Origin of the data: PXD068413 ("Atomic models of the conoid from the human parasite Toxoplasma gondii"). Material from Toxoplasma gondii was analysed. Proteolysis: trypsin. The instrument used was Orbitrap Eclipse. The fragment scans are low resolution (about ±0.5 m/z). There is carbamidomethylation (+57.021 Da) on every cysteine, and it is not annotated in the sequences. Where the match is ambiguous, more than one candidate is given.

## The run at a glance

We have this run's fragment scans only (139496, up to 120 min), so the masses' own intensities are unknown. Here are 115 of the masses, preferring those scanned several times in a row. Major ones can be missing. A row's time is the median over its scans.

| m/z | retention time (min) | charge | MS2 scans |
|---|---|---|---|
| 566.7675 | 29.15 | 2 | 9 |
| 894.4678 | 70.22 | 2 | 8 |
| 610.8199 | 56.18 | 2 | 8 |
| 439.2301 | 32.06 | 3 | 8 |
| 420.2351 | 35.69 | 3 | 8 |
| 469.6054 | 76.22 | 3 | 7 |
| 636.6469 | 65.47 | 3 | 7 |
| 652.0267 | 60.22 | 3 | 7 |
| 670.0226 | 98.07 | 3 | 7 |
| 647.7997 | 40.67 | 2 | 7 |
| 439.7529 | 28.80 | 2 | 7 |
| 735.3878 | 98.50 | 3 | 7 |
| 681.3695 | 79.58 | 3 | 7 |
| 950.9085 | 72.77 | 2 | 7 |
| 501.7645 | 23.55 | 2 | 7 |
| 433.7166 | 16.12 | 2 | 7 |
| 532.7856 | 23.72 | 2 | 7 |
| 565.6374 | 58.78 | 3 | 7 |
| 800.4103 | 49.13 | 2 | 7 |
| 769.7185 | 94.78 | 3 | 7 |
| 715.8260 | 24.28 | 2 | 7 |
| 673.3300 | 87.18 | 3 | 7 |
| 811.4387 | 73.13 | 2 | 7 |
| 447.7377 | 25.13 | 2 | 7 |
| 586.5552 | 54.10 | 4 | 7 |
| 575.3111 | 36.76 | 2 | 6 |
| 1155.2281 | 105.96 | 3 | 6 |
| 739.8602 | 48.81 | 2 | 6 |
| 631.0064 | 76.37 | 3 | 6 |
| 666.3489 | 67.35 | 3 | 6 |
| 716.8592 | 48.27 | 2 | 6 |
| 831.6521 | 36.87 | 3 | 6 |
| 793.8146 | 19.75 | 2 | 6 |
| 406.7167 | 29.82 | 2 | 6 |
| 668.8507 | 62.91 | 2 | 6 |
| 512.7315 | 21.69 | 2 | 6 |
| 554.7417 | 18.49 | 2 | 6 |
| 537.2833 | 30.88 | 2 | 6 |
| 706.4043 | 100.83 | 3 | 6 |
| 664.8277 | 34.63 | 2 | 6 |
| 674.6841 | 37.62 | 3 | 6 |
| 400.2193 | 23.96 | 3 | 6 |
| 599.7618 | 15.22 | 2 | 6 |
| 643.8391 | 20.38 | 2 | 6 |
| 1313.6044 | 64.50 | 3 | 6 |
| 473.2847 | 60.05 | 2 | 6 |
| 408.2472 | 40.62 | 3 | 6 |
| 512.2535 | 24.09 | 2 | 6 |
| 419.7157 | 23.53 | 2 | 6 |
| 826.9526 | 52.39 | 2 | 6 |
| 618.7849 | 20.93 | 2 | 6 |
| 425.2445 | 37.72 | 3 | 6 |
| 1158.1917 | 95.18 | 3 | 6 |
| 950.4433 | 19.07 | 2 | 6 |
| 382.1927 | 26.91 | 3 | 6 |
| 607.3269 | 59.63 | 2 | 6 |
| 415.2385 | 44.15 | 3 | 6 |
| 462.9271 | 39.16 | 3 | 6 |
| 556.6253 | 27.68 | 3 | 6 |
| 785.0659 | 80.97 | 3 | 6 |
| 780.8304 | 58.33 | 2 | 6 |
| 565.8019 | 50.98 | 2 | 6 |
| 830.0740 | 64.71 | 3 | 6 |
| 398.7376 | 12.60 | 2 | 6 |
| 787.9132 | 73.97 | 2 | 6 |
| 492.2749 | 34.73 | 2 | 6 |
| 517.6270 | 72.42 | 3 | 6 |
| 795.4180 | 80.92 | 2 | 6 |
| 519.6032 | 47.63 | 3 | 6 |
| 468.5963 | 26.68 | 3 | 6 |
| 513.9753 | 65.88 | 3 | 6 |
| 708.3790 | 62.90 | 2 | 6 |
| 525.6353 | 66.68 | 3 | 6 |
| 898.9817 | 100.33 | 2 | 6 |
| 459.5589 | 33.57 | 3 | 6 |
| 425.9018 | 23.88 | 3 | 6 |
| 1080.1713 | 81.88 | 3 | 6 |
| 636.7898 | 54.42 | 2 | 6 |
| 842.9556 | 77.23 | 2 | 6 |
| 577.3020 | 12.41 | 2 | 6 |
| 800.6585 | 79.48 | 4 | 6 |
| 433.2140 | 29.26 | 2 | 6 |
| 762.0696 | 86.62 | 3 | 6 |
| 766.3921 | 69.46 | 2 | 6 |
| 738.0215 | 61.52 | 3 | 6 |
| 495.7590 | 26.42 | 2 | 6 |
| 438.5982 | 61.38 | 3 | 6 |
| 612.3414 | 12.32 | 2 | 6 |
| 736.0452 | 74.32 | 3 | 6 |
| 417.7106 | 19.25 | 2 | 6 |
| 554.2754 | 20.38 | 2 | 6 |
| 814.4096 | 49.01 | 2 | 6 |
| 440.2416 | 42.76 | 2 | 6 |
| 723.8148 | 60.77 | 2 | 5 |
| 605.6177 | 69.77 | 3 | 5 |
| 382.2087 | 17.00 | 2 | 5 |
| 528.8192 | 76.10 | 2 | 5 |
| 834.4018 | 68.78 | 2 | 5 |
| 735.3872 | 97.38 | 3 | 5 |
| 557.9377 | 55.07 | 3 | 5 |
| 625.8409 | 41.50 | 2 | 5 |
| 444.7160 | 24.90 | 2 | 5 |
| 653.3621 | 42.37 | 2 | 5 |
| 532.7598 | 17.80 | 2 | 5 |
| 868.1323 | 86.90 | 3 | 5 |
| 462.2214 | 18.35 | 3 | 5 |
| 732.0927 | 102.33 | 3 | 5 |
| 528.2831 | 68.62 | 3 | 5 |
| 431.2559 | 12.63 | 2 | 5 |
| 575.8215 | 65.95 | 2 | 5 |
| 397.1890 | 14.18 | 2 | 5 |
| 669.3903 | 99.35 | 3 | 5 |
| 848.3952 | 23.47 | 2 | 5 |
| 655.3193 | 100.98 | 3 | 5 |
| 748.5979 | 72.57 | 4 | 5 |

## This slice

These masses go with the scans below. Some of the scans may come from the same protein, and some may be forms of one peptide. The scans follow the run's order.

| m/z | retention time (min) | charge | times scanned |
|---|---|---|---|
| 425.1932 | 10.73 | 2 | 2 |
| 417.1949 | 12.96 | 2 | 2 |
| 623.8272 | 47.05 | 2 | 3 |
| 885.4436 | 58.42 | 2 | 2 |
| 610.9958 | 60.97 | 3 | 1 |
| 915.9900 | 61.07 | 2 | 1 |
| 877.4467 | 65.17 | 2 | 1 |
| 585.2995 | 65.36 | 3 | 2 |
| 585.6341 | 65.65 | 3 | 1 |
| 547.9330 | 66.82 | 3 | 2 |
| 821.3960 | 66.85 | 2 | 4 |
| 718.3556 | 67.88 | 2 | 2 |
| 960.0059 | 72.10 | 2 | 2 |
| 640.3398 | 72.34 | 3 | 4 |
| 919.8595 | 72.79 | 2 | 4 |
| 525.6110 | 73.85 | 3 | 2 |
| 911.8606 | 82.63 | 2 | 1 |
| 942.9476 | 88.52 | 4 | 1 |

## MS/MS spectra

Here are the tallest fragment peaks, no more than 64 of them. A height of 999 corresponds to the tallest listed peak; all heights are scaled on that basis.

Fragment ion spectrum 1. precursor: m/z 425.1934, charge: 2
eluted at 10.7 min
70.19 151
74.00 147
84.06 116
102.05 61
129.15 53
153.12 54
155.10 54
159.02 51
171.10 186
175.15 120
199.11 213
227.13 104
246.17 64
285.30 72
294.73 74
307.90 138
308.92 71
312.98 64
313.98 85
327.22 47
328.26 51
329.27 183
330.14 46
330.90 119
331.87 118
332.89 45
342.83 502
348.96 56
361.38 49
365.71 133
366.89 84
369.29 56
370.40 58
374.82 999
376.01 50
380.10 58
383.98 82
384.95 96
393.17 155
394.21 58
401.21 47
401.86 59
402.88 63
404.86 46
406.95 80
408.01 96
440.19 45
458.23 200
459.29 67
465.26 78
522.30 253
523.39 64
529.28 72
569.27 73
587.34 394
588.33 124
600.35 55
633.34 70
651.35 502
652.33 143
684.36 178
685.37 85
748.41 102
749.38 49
Match: TPEEM[Oxidation]AR [very strong]
Marked peaks: 70.19 immonium P, 74.00 a1, 171.10 a2, 175.15 y1, 199.11 b2, 246.17 y2, 328.26 b3, 374.82 y6^2+, 393.17 y3, 394.21 y3 iso1, 522.30 y4, 523.39 y4 iso1, 633.34 y5-18, 651.35 y5, 652.33 y5 iso1, 748.41 y6, 749.38 y6 iso1

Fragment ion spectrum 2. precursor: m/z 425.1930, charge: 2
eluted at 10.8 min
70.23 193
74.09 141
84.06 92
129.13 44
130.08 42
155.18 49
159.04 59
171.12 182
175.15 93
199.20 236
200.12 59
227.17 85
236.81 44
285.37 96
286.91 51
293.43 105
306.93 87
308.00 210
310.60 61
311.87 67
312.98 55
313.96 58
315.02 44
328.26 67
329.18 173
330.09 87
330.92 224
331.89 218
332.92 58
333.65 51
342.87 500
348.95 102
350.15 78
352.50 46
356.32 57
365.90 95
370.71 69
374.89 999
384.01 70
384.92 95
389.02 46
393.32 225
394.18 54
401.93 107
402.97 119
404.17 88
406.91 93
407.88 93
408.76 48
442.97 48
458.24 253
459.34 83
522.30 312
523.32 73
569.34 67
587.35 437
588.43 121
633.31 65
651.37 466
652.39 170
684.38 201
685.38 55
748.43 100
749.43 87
Same precursor as scan 1 and at about the same time. The peaks in common include scan 1's b2, b3, y1, y3, y4, y5, y6 and y6^2+.
Match: TPEEM[Oxidation]AR [very strong]
Marked peaks: 70.23 immonium P, 74.09 a1, 171.12 a2, 175.15 y1, 199.20 b2, 328.26 b3, 374.89 y6^2+, 393.32 y3, 394.18 y3 iso1, 522.30 y4, 523.32 y4 iso1, 633.31 y5-18, 651.37 y5, 652.39 y5 iso1, 748.43 y6

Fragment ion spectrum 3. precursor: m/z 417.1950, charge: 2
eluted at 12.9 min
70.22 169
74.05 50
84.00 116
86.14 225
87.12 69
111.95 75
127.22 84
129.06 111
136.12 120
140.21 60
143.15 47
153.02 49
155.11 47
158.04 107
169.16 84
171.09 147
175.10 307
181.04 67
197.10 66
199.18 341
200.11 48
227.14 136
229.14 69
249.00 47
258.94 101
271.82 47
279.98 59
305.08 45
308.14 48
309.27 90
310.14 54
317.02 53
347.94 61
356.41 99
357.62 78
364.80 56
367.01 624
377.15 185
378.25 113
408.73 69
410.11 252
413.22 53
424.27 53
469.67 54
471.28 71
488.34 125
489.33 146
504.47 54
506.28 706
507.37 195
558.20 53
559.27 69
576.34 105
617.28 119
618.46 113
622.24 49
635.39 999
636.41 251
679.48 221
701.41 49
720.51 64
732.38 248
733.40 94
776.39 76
Relative to scan 2, the neutral mass is about 16.00 Da lighter. Shared peaks include that scan's b2 and y1. Shifted by that mass, divided by the ion's charge: scan 2's y3 to 377.15, y4 to 506.28, y5 to 635.39, y6 to 732.38, y6^2+ to 367.01.
Match: TPEEMAR [very strong]
Marked peaks: 70.22 immonium P, 74.05 a1, 158.04 y1-17, 171.09 a2, 175.10 y1, 181.04 b2-18, 199.18 b2, 229.14 y2-17, 367.01 y6^2+, 377.15 y3, 506.28 y4, 507.37 y4 iso1, 617.28 y5-18, 635.39 y5, 636.41 y5 iso1, 732.38 y6, 733.40 y6 iso1

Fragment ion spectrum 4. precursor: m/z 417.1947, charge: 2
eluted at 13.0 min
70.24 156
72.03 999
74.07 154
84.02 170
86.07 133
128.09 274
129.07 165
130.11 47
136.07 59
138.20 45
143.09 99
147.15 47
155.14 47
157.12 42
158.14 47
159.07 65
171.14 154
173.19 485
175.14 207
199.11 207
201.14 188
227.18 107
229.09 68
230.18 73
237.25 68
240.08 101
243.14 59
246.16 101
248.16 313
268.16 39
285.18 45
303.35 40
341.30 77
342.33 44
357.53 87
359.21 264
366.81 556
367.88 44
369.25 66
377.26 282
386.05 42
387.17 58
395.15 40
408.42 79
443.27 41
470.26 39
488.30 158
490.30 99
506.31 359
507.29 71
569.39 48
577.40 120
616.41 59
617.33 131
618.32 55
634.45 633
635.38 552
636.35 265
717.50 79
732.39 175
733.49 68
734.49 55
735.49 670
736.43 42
The same precursor as scan 3 and at about the same time. Recurring here: scan 3's b2, y1, y3, y4, y5, y6 and y6^2+.
Match: TPEEMAR [very strong]
Marked peaks: 70.24 immonium P, 74.07 a1, 157.12 y1-18, 158.14 y1-17, 171.14 a2, 175.14 y1, 199.11 b2, 246.16 y2, 359.21 y3-18, 366.81 y6^2+, 377.26 y3, 488.30 y4-18, 506.31 y4, 507.29 y4 iso1, 617.33 y5-18, 635.38 y5, 636.35 y5 iso1, 732.39 y6, 733.49 y6 iso1

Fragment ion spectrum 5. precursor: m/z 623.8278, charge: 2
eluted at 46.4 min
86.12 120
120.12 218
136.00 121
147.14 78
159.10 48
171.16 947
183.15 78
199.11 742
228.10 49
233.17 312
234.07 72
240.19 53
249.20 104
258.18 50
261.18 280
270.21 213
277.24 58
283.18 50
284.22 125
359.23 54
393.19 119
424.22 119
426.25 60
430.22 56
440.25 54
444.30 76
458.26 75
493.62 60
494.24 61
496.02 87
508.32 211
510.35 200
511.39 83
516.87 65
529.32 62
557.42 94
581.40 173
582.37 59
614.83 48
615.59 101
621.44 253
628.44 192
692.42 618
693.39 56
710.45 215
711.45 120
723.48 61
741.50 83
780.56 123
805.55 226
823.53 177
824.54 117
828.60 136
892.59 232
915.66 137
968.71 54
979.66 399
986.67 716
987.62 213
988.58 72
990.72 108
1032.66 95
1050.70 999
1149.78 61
Match: LFYLEAPEHK [very strong]
Marked peaks: 120.12 immonium F, 147.14 y1, 233.17 a2, 261.18 b2, 284.22 y2, 424.22 b3, 510.35 y4, 511.39 y4 iso1, 581.40 y5, 582.37 y5 iso1, 614.83 prec-18^2+, 692.42 y6-18, 710.45 y6, 711.45 y6 iso1, 805.55 y7-18, 823.53 y7, 824.54 y7 iso1, 968.71 y8-18, 986.67 y8, 987.62 y8 iso1

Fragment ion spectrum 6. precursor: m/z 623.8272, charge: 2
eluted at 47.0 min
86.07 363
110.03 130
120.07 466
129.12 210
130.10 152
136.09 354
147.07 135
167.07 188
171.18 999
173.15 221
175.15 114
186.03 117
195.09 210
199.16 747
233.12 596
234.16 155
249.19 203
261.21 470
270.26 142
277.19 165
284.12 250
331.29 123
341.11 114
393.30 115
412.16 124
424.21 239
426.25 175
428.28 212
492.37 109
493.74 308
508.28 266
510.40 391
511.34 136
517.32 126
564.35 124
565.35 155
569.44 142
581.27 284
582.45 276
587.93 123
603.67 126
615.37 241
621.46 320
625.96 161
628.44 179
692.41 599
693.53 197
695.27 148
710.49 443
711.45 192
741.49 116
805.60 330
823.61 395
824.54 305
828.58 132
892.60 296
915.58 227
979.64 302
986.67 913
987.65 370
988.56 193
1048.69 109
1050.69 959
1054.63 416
The same precursor as scan 5. Shared peaks include that scan's b3, y1, y2, y4, y5, y6, y7 and y8.
Match: LFYLEAPEHK [very strong]
Marked peaks: 110.03 immonium H, 120.07 immonium F, 129.12 y1-18, 136.09 immonium Y, 147.07 y1, 233.12 a2, 261.21 b2, 284.12 y2, 424.21 b3, 492.37 y4-18, 493.74 y8^2+, 510.40 y4, 511.34 y4 iso1, 564.35 y5-17, 581.27 y5, 710.49 y6, 711.45 y6 iso1, 823.61 y7, 986.67 y8, 987.65 y8 iso1

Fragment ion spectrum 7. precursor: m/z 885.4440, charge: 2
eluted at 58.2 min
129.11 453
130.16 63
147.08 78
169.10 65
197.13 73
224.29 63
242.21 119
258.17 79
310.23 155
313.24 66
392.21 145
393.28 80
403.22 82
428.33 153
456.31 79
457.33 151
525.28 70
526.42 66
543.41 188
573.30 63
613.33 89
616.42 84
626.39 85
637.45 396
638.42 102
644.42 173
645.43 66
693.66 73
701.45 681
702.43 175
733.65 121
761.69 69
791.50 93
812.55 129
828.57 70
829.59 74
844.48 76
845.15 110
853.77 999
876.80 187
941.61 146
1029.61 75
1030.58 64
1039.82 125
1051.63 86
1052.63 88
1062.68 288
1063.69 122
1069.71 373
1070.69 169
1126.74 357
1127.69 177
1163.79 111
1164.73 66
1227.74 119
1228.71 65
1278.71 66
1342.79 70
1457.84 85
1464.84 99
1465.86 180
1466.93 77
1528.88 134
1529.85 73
Match: KLADDTPSLQPFM[Oxidation]YK [very strong]
Marked peaks: 129.11 y1-18, 147.08 y1, 224.29 b2-18, 242.21 b2, 310.23 y2, 313.24 b3, 428.33 b4, 457.33 y3, 525.28 b5-18, 543.41 b5, 616.42 a6, 626.39 b6-18, 644.42 b6, 645.43 b6 iso1, 701.45 y5, 702.43 y5 iso1, 828.57 b8, 829.59 y6, 876.80 prec-18^2+, 941.61 b9, 1029.61 y8, 1051.63 b10-18, 1052.63 b10-17, 1069.71 b10, 1070.69 b10 iso1, 1126.74 y9, 1127.69 y9 iso1, 1227.74 y10, 1228.71 y10 iso1, 1342.79 y11, 1457.84 y12, 1528.88 y13, 1529.85 y13 iso1

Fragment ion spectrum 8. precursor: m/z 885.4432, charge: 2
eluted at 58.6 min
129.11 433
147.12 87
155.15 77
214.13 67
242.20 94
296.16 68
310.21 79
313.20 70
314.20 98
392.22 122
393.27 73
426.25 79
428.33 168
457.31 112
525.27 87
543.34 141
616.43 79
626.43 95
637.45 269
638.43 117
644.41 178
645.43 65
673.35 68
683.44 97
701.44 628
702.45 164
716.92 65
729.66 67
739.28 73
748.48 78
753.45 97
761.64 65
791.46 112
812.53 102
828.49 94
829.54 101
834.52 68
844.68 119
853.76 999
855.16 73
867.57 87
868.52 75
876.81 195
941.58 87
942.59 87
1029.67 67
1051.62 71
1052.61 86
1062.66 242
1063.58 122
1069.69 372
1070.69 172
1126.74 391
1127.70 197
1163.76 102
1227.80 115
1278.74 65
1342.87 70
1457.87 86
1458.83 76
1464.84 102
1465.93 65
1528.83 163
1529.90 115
The same precursor as scan 7 and at about the same time. Shared peaks include scan 7's y5, y6, y8, y9, y10, y11, y12 and y13.
Match: KLADDTPSLQPFM[Oxidation]YK [very strong]
Marked peaks: 129.11 y1-18, 147.12 y1, 242.20 b2, 296.16 b3-17, 310.21 y2, 313.20 b3, 428.33 b4, 457.31 y3, 525.27 b5-18, 543.34 b5, 616.43 a6, 626.43 b6-18, 644.41 b6, 645.43 b6 iso1, 683.44 y5-18, 701.44 y5, 702.45 y5 iso1, 729.66 y12^2+, 828.49 b8, 829.54 y6, 876.81 prec-18^2+, 941.58 b9, 942.59 y7, 1029.67 y8, 1051.62 b10-18, 1052.61 b10-17, 1069.69 b10, 1070.69 b10 iso1, 1126.74 y9, 1127.70 y9 iso1, 1227.80 y10, 1342.87 y11, 1457.87 y12, 1458.83 y12 iso1, 1528.83 y13, 1529.90 y13 iso1

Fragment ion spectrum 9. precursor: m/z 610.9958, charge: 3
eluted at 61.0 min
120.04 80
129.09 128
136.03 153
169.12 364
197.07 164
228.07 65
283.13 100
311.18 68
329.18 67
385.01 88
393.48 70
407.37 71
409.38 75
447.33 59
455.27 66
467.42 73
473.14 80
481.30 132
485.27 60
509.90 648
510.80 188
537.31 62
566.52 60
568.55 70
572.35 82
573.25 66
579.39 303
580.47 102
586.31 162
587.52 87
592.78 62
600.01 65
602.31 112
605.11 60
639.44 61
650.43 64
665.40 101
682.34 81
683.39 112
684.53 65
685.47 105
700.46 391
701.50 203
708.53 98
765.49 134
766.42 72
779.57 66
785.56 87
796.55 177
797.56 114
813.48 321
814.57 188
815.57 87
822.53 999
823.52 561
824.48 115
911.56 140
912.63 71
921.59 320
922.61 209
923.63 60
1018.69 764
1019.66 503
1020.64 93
Match: GAKDTLNIPVGGEGLYAR [very strong]
Marked peaks: 129.09 b2 or b3^2+, 136.03 immonium Y, 407.37 b8^2+, 409.38 y3, 455.27 b5-18, 509.90 y10^2+, 566.52 y11^2+, 579.39 y5, 580.47 y5 iso1, 586.31 b6, 605.11 prec-18^3+, 682.34 b7-18, 683.39 b7-17, 684.53 b7-17 iso1, 700.46 b7, 701.50 b7 iso1, 708.53 y6, 765.49 y7, 766.42 y7 iso1, 785.56 a8, 796.55 b8-17, 797.56 b8-17 iso1, 813.48 b8, 814.57 b8 iso1, 822.53 y8, 823.52 y8 iso1, 921.59 y9, 922.61 y9 iso1, 1018.69 y10, 1019.66 y10 iso1

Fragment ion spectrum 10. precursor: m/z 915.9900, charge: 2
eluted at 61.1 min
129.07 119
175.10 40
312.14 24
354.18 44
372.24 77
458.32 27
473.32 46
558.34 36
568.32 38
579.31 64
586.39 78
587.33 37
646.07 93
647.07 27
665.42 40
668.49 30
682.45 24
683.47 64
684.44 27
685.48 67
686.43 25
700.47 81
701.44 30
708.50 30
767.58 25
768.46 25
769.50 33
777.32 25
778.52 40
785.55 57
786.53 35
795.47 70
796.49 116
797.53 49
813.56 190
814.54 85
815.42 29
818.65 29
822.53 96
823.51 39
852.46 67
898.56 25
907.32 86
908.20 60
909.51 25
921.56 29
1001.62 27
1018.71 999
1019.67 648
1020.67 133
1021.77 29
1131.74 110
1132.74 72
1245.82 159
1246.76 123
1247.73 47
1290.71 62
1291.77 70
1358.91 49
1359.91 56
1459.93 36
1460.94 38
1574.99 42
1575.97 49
Same neutral mass as scan 9, in a different charge state and at about the same time. Shared peaks include that scan's b6, b7, b8, y5, y6, y8, y9 and y10.
Match: GAKDTLNIPVGGEGLYAR [very strong]
Marked peaks: 129.07 b2, 175.10 y1, 354.18 b4-18, 372.24 b4, 473.32 b5, 558.34 a6, 568.32 b6-18, 579.31 y5, 586.39 b6, 587.33 b6 iso1, 682.45 b7-18, 683.47 b7-17, 684.44 b7-17 iso1, 700.47 b7, 701.44 b7 iso1, 708.50 y6, 785.55 a8, 795.47 b8-18, 796.49 b8-17, 797.53 b8-17 iso1, 813.56 b8, 814.54 b8 iso1, 822.53 y8, 823.51 y8 iso1, 907.32 prec-18^2+, 921.56 y9, 1001.62 y10-17, 1018.71 y10, 1019.67 y10 iso1, 1131.74 y11, 1132.74 y11 iso1, 1245.82 y12, 1246.76 y12 iso1, 1291.77 b14-18, 1358.91 y13, 1459.93 y14, 1460.94 y14 iso1, 1574.99 y15, 1575.97 y15 iso1

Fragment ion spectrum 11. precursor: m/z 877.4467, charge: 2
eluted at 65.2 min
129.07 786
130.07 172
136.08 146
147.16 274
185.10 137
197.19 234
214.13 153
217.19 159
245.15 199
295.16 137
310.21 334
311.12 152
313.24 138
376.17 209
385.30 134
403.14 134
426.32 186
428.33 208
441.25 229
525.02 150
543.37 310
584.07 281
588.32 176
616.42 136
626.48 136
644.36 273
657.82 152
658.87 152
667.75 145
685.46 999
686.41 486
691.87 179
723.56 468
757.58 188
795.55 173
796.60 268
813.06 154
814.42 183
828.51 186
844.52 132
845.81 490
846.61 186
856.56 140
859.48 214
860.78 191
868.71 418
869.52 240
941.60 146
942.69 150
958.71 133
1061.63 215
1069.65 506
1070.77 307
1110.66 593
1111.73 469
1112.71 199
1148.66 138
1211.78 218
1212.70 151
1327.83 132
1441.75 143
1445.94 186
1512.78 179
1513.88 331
Against scan 8, this peptide measures about 15.99 Da lighter. Recurring here: scan 8's b4, b5, b6, b8, b9, b10, y1 and y2. Shifted by that mass: that scan's y3 to 441.25, y5 to 685.46, y9 to 1110.66, y10 to 1211.78, y12 to 1441.75.
Match: KLADDTPSLQPFMYK [very strong]
Marked peaks: 136.08 immonium Y, 147.16 y1, 214.13 a2, 310.21 y2, 313.24 b3, 428.33 b4, 441.25 y3, 543.37 b5, 584.07 b11^2+, 588.32 y4, 616.42 a6, 626.48 b6-18, 644.36 b6, 685.46 y5, 686.41 y5 iso1, 795.55 y6-18 or b14-18^2+, 828.51 b8, 868.71 prec-18^2+, 941.60 b9, 1069.65 b10, 1070.77 b10 iso1, 1110.66 y9, 1111.73 y9 iso1, 1148.66 b11-18, 1211.78 y10, 1212.70 y10 iso1, 1441.75 y12, 1512.78 y13

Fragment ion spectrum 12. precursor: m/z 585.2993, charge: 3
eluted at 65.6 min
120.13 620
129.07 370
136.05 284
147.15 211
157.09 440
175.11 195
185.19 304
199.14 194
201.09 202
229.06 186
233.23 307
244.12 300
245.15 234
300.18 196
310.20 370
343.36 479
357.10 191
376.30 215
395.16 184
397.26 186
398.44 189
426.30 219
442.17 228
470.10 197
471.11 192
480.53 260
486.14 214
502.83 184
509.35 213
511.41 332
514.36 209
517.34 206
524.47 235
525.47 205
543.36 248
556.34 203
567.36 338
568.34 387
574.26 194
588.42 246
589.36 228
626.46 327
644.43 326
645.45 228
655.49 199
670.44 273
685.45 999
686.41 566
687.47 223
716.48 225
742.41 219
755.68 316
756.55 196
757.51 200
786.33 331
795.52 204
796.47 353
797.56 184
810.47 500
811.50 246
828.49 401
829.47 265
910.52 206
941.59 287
Same neutral mass as scan 11, in a different charge state and at about the same time. Recurring here: that scan's b5, b6, b8, b9, y1, y2, y4 and y5.
Match: KLADDTPSLQPFMYK [very strong]
Marked peaks: 120.13 immonium F, 136.05 immonium Y, 147.15 y1, 310.20 y2, 343.36 y5^2+, 543.36 b5, 588.42 y4, 644.43 b6, 685.45 y5, 686.41 y5 iso1, 795.52 y6-18 or b14-18^2+, 828.49 b8, 829.47 b8 iso1, 941.59 b9

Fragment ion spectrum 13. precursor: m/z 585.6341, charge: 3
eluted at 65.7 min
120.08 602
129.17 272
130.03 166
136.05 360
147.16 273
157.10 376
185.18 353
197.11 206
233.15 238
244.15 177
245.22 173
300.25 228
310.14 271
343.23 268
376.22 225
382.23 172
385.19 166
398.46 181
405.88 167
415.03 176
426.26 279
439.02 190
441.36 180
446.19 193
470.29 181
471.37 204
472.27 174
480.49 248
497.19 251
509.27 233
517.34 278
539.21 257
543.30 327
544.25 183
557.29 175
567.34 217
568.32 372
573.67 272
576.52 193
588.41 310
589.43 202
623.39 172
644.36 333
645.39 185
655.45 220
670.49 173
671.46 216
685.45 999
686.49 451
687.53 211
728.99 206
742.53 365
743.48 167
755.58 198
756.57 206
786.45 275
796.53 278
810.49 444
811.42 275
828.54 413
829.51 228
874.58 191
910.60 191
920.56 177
Match: KLADDTPSLQPFMYK with an M+1 precursor [very strong]
Marked peaks: 120.08 immonium F, 129.17 y1-18, 136.05 immonium Y, 147.16 y1, 157.10 b3^2+, 310.14 y2, 415.03 b8^2+, 441.36 y3, 471.37 b9^2+, 543.30 b5, 588.41 y4, 644.36 b6, 645.39 b6 iso1, 685.45 y5, 686.49 y5 iso1, 828.54 b8, 829.51 b8 iso1

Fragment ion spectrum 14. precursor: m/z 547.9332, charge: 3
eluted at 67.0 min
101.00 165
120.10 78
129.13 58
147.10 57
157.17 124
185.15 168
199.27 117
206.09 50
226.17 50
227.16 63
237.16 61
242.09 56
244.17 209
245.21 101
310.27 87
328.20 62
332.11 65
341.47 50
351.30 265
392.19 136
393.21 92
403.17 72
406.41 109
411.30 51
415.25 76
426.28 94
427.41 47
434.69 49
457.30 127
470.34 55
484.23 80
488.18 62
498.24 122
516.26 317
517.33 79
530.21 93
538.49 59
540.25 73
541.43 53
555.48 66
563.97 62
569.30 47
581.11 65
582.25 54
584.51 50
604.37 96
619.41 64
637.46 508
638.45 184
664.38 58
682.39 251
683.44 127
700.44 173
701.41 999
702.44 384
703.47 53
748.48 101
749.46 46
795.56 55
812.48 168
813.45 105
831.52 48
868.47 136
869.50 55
Against scan 8, this peptide measures about 128.09 Da lighter. Recurring here: that scan's y1, y2, y3 and y5. Shifted by that mass: scan 8's b3 to 185.15 (b2 here), b5 to 415.25 (b4 here), b6 to 516.26 (b5 here), b8 to 700.44 (b7 here).
Match: LADDTPSLQPFM[Oxidation]YK [very strong]
Marked peaks: 120.10 immonium F, 129.13 y1-18, 147.10 y1, 157.17 a2, 185.15 b2, 310.27 y2, 415.25 b4, 457.30 y3, 498.24 b5-18, 516.26 b5, 517.33 b5 iso1, 563.97 y9^2+, 604.37 y4, 682.39 b7-18, 683.44 b7-18 iso1, 700.44 b7, 701.41 y5, 702.44 y5 iso1, 748.48 b13^2+, 812.48 y6-17

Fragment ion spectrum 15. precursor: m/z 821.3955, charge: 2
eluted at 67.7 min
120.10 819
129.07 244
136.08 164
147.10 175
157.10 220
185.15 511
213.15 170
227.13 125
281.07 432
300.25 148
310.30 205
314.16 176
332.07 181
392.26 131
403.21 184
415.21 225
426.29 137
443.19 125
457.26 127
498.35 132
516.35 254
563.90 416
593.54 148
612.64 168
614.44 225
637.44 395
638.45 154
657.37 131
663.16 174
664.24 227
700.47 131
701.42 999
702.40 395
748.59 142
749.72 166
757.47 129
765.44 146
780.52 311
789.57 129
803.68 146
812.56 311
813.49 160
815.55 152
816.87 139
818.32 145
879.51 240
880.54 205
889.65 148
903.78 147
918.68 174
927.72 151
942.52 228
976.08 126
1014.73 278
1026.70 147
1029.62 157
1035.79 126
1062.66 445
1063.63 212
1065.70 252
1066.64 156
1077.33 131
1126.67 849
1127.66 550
Same neutral mass as scan 14, in a different charge state. Shared peaks include that scan's b4, b5, b7, y1, y2, y3, y5 and y9^2+.
Match: LADDTPSLQPFM[Oxidation]YK [very strong]
Marked peaks: 120.10 immonium F, 136.08 immonium Y, 147.10 y1, 185.15 b2, 300.25 b3, 310.30 y2, 415.21 b4, 457.26 y3, 498.35 b5-18, 516.35 b5, 563.90 y9^2+, 614.44 y10^2+, 700.47 b7, 701.42 y5, 702.40 y5 iso1, 812.56 prec-18^2+, 942.52 y7, 1029.62 y8, 1126.67 y9, 1127.66 y9 iso1

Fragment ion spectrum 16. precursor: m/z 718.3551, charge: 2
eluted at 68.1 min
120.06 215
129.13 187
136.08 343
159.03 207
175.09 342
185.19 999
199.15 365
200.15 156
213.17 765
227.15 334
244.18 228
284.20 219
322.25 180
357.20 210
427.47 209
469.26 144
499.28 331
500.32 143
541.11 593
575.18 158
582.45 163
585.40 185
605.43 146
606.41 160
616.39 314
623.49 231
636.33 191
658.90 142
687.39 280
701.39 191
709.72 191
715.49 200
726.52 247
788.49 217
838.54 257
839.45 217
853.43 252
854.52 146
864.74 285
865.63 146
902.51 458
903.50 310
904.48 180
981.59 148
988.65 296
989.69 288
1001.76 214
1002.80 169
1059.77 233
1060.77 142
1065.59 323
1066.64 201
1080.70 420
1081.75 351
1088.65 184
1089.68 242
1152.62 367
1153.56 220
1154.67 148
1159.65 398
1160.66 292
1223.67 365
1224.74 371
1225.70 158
Match: VLASYNTAM[Oxidation]FFR [very strong]
Marked peaks: 120.06 immonium F, 136.08 immonium Y, 175.09 y1, 185.19 a2, 213.17 b2, 284.20 b3, 322.25 y2, 469.26 y3, 616.39 y4, 687.39 y5, 709.72 prec-18^2+, 788.49 y6, 902.51 y7, 903.50 y7 iso1, 1065.59 y8, 1066.64 y8 iso1, 1152.62 y9, 1153.56 y9 iso1, 1223.67 y10

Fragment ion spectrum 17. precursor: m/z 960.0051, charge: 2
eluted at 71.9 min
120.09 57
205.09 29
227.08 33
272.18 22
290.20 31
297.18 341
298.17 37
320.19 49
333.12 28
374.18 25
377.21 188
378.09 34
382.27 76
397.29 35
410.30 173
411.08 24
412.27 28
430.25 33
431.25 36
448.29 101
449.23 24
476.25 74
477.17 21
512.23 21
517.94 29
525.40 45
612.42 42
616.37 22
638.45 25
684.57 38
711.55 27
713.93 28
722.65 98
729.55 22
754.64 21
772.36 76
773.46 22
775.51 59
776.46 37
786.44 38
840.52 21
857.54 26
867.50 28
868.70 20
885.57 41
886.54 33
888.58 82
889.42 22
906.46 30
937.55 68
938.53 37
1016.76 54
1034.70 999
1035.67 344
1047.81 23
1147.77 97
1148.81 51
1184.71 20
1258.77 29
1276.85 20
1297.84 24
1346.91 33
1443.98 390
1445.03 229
Match: DGFGVPAQIPPEVSQHIK [very strong]
Marked peaks: 120.09 immonium F, 320.19 b3, 377.21 b4, 378.09 b4 iso1, 397.29 y3, 448.29 a5, 476.25 b5, 477.17 b5 iso1, 517.94 y9^2+, 525.40 y4, 612.42 y5, 616.37 a7, 638.45 y11^2+, 711.55 y6, 722.65 y13^2+, 772.36 b8, 773.46 b8 iso1, 840.52 y7, 857.54 a9, 867.50 b9-18, 885.57 b9, 937.55 y8, 938.53 y8 iso1, 1034.70 y9, 1035.67 y9 iso1, 1147.77 y10, 1148.81 y10 iso1, 1258.77 y11-17, 1346.91 y12, 1443.98 y13, 1445.03 y13 iso1

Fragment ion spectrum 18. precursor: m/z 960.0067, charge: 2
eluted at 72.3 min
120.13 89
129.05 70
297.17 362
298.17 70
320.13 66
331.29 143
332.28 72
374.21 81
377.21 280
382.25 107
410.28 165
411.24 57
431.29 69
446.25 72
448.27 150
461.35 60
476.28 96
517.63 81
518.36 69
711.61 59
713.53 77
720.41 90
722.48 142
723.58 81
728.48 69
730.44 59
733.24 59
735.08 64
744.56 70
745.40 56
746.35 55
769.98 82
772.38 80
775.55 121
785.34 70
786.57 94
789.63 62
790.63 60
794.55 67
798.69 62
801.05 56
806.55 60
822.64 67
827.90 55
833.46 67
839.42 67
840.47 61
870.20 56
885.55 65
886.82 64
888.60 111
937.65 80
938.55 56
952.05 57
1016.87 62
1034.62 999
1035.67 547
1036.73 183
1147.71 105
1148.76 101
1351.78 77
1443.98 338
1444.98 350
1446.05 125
The same precursor as scan 17 and at about the same time. Shared peaks include scan 17's b9, y6, y7, y8, y9, y10, y13 and y13^2+.
Match: DGFGVPAQIPPEVSQHIK [very strong]
Marked peaks: 120.13 immonium F, 320.13 b3, 377.21 b4, 448.27 a5, 476.28 b5, 711.61 y6, 722.48 y13^2+, 744.56 a8, 772.38 b8, 840.47 y7, 885.55 b9, 937.65 y8, 938.55 y8 iso1, 1034.62 y9, 1035.67 y9 iso1, 1147.71 y10, 1443.98 y13, 1444.98 y13 iso1

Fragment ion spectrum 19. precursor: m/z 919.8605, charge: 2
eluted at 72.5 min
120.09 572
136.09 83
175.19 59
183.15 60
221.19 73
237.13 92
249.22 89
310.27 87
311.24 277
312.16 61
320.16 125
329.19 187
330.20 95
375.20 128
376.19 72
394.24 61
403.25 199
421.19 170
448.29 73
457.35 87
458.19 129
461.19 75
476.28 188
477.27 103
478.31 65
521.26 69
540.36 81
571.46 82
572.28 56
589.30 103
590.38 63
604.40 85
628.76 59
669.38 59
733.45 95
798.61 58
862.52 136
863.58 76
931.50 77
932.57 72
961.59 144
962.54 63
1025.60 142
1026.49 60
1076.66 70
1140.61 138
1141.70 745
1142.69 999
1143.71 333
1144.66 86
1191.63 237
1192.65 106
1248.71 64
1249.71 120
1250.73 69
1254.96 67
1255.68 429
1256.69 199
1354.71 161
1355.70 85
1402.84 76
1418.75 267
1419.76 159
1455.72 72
Match: GDFTYDDYEEM[Oxidation]FYK [very strong]
Marked peaks: 120.09 immonium F, 136.09 immonium Y, 310.27 y2, 320.16 b3, 403.25 b4-18, 421.19 b4, 457.35 y3, 604.40 y4, 733.45 y5, 862.52 y6, 863.58 y6 iso1, 1025.60 y7, 1026.49 y7 iso1, 1140.61 y8, 1255.68 y9, 1256.69 y9 iso1, 1354.71 a11, 1418.75 y10, 1419.76 y10 iso1

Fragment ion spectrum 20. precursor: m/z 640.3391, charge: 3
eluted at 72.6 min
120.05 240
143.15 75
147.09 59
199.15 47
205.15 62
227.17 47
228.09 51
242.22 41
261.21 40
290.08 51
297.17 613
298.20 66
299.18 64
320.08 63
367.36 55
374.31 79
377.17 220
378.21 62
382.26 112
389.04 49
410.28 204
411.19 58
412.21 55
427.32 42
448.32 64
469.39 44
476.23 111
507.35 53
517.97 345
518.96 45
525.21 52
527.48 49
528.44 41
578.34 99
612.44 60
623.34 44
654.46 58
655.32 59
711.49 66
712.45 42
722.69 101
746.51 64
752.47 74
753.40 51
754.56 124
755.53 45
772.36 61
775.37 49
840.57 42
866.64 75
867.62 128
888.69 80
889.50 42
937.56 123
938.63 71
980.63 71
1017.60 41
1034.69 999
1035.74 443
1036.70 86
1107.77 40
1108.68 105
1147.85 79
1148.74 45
The same neutral mass as scan 17, in a different charge state. The peaks in common include that scan's y5, y6, y7, y8, y9, y9^2+, y10 and y13^2+.
Match: DGFGVPAQIPPEVSQHIK [very strong]
Marked peaks: 120.05 immonium F, 147.09 y1, 199.15 y3^2+, 242.22 y2-18, 320.08 b3, 377.17 b4, 378.21 b4 iso1, 469.39 y8^2+, 476.23 b5, 507.35 y4-18, 517.97 y9^2+, 612.44 y5, 654.46 b13^2+, 711.49 y6, 722.69 y13^2+, 772.36 b8, 840.57 y7, 937.56 y8, 938.63 y8 iso1, 1017.60 y9-17, 1034.69 y9, 1035.74 y9 iso1, 1147.85 y10, 1148.74 y10 iso1

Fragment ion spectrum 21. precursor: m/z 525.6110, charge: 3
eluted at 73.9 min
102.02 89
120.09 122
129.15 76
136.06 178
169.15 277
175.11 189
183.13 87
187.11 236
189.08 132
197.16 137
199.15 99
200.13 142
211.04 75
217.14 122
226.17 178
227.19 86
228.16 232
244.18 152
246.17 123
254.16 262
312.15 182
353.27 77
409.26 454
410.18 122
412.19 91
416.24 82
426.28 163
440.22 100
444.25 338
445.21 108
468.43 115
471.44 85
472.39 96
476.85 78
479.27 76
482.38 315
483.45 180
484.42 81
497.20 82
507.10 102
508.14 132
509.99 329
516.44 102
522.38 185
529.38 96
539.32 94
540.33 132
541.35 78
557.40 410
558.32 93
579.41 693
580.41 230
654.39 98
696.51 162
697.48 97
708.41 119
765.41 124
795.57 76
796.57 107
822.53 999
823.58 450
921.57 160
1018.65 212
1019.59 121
Compared with scan 10, this peptide measures about 256.15 Da lighter. Recurring here: that scan's y1, y5, y6, y8, y9 and y10. Shifted by that mass: that scan's b5 to 217.14 (b2 here), b7 to 444.25 (b4 here), b8 to 557.40 (b5 here).
Match: DTLNIPVGGEGLYAR [very strong]
Marked peaks: 136.06 immonium Y, 175.11 y1, 189.08 a2, 199.15 b2-18, 217.14 b2, 246.17 y2, 409.26 y3, 410.18 y3 iso1, 416.24 a4, 426.28 b4-18, 444.25 b4, 445.21 b4 iso1, 509.99 y10^2+, 522.38 y4, 529.38 a5, 539.32 b5-18, 540.33 b5-17, 557.40 b5, 558.32 b5 iso1, 579.41 y5, 580.41 y5 iso1, 654.39 b6, 708.41 y6, 765.41 y7, 822.53 y8, 823.58 y8 iso1, 921.57 y9, 1018.65 y10, 1019.59 y10 iso1

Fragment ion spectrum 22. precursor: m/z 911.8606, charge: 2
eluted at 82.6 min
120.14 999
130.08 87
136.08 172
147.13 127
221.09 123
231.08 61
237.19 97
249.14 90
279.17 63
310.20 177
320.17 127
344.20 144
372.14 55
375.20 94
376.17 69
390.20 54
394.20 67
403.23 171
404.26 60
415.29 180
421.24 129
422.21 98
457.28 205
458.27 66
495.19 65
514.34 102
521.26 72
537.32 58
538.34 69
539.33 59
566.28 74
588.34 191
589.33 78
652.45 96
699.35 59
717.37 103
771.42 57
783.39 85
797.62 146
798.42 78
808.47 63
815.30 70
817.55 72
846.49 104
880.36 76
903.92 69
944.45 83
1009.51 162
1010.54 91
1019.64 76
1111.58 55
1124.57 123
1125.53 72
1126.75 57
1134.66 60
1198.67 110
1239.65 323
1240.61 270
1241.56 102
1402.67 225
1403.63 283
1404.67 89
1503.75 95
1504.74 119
Relative to scan 19, this peptide measures about 16.00 Da lighter. Recurring here: that scan's b3, b4, y2 and y3. Shifted by that mass: scan 19's y4 to 588.34, y5 to 717.37, y6 to 846.49, y7 to 1009.51, y8 to 1124.57.
Match: GDFTYDDYEEMFYK [very strong]
Marked peaks: 120.14 immonium F, 130.08 y1-17, 136.08 immonium Y, 147.13 y1, 310.20 y2, 320.17 b3, 403.23 b4-18, 404.26 b4-18 iso1, 421.24 b4, 457.28 y3, 458.27 y3 iso1, 566.28 b5-18, 588.34 y4, 589.33 y4 iso1, 717.37 y5, 846.49 y6, 1009.51 y7, 1010.54 y7 iso1, 1124.57 y8, 1125.53 y8 iso1, 1239.65 y9, 1240.61 y9 iso1, 1402.67 y10, 1503.75 y11

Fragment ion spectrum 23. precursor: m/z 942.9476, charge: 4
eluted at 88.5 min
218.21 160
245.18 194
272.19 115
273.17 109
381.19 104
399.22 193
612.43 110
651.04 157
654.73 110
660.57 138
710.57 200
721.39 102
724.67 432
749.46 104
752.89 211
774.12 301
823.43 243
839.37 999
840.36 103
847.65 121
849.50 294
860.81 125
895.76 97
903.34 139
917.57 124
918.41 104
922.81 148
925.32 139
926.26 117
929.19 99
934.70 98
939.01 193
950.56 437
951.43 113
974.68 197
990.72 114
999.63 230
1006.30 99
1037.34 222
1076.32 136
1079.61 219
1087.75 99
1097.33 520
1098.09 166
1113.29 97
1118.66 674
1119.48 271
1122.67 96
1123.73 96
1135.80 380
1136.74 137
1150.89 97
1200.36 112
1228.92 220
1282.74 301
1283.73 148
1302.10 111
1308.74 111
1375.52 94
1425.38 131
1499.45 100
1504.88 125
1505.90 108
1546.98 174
Match: GSGAGSPM[Oxidation]LFVM[Oxidation]QWDRPTWQPVWEDEHQVIPR [strong]
Marked peaks: 272.19 y2, 399.22 b6-18, 612.43 y5, 749.46 y6, 752.89 y12^2+, 774.12 b9, 903.34 b10-18, 925.32 b17^2+, 950.56 y22^3+, 1118.66 y26^3+, 1122.67 y9, 1135.80 y18-18^2+, 1302.10 y20^2+, 1308.74 y10, 1375.52 y21^2+, 1504.88 y12, 1505.90 y12 iso1

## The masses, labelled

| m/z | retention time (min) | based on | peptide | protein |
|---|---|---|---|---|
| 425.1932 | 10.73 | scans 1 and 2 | TPEEM[Oxidation]AR | Transmembrane protein (A0A125YS26) |
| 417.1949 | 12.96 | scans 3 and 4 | TPEEMAR | Transmembrane protein (A0A125YS26) |
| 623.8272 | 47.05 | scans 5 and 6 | LFYLEAPEHK | Transmembrane protein (A0A125YS26) |
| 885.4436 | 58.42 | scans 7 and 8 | KLADDTPSLQPFM[Oxidation]YK | Transmembrane protein (A0A125YS26) |
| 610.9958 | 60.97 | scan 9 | GAKDTLNIPVGGEGLYAR | Transmembrane protein (A0A125YS26) |
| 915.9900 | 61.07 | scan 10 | GAKDTLNIPVGGEGLYAR | Transmembrane protein (A0A125YS26) |
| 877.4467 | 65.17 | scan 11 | KLADDTPSLQPFMYK | Transmembrane protein (A0A125YS26) |
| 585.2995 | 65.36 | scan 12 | KLADDTPSLQPFMYK | Transmembrane protein (A0A125YS26) |
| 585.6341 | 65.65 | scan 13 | KLADDTPSLQPFMYK with an M+1 precursor | Transmembrane protein (A0A125YS26) |
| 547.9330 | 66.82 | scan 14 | LADDTPSLQPFM[Oxidation]YK | Transmembrane protein (A0A125YS26) |
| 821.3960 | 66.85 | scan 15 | LADDTPSLQPFM[Oxidation]YK | Transmembrane protein (A0A125YS26) |
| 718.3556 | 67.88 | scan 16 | VLASYNTAM[Oxidation]FFR | Transmembrane protein (A0A125YS26) |
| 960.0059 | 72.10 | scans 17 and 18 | DGFGVPAQIPPEVSQHIK | Transmembrane protein (A0A125YS26) |
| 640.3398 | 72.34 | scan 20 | DGFGVPAQIPPEVSQHIK | Transmembrane protein (A0A125YS26) |
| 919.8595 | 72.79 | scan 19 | GDFTYDDYEEM[Oxidation]FYK | Transmembrane protein (A0A125YS26) |
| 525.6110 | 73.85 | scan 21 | DTLNIPVGGEGLYAR | Transmembrane protein (A0A125YS26) |
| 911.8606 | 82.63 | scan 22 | GDFTYDDYEEMFYK | Transmembrane protein (A0A125YS26) |
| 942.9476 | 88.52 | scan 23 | GSGAGSPM[Oxidation]LFVM[Oxidation]QWDRPTWQPVWEDEHQVIPR | Transmembrane protein (A0A125YS26) |

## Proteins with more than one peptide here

- Scans 1, 2, 3, 4, 5, 6, 7, 8, 9, 10, 11, 12, 13, 14, 15, 16, 17, 18, 19, 20, 21, 22 and 23: 10 peptides of Transmembrane protein (TGME49_229920, A0A125YS26). These scans cover residues 93-160, 175-189, 193-206, 224-230, 247-258 and 287-296 of its 307 residues.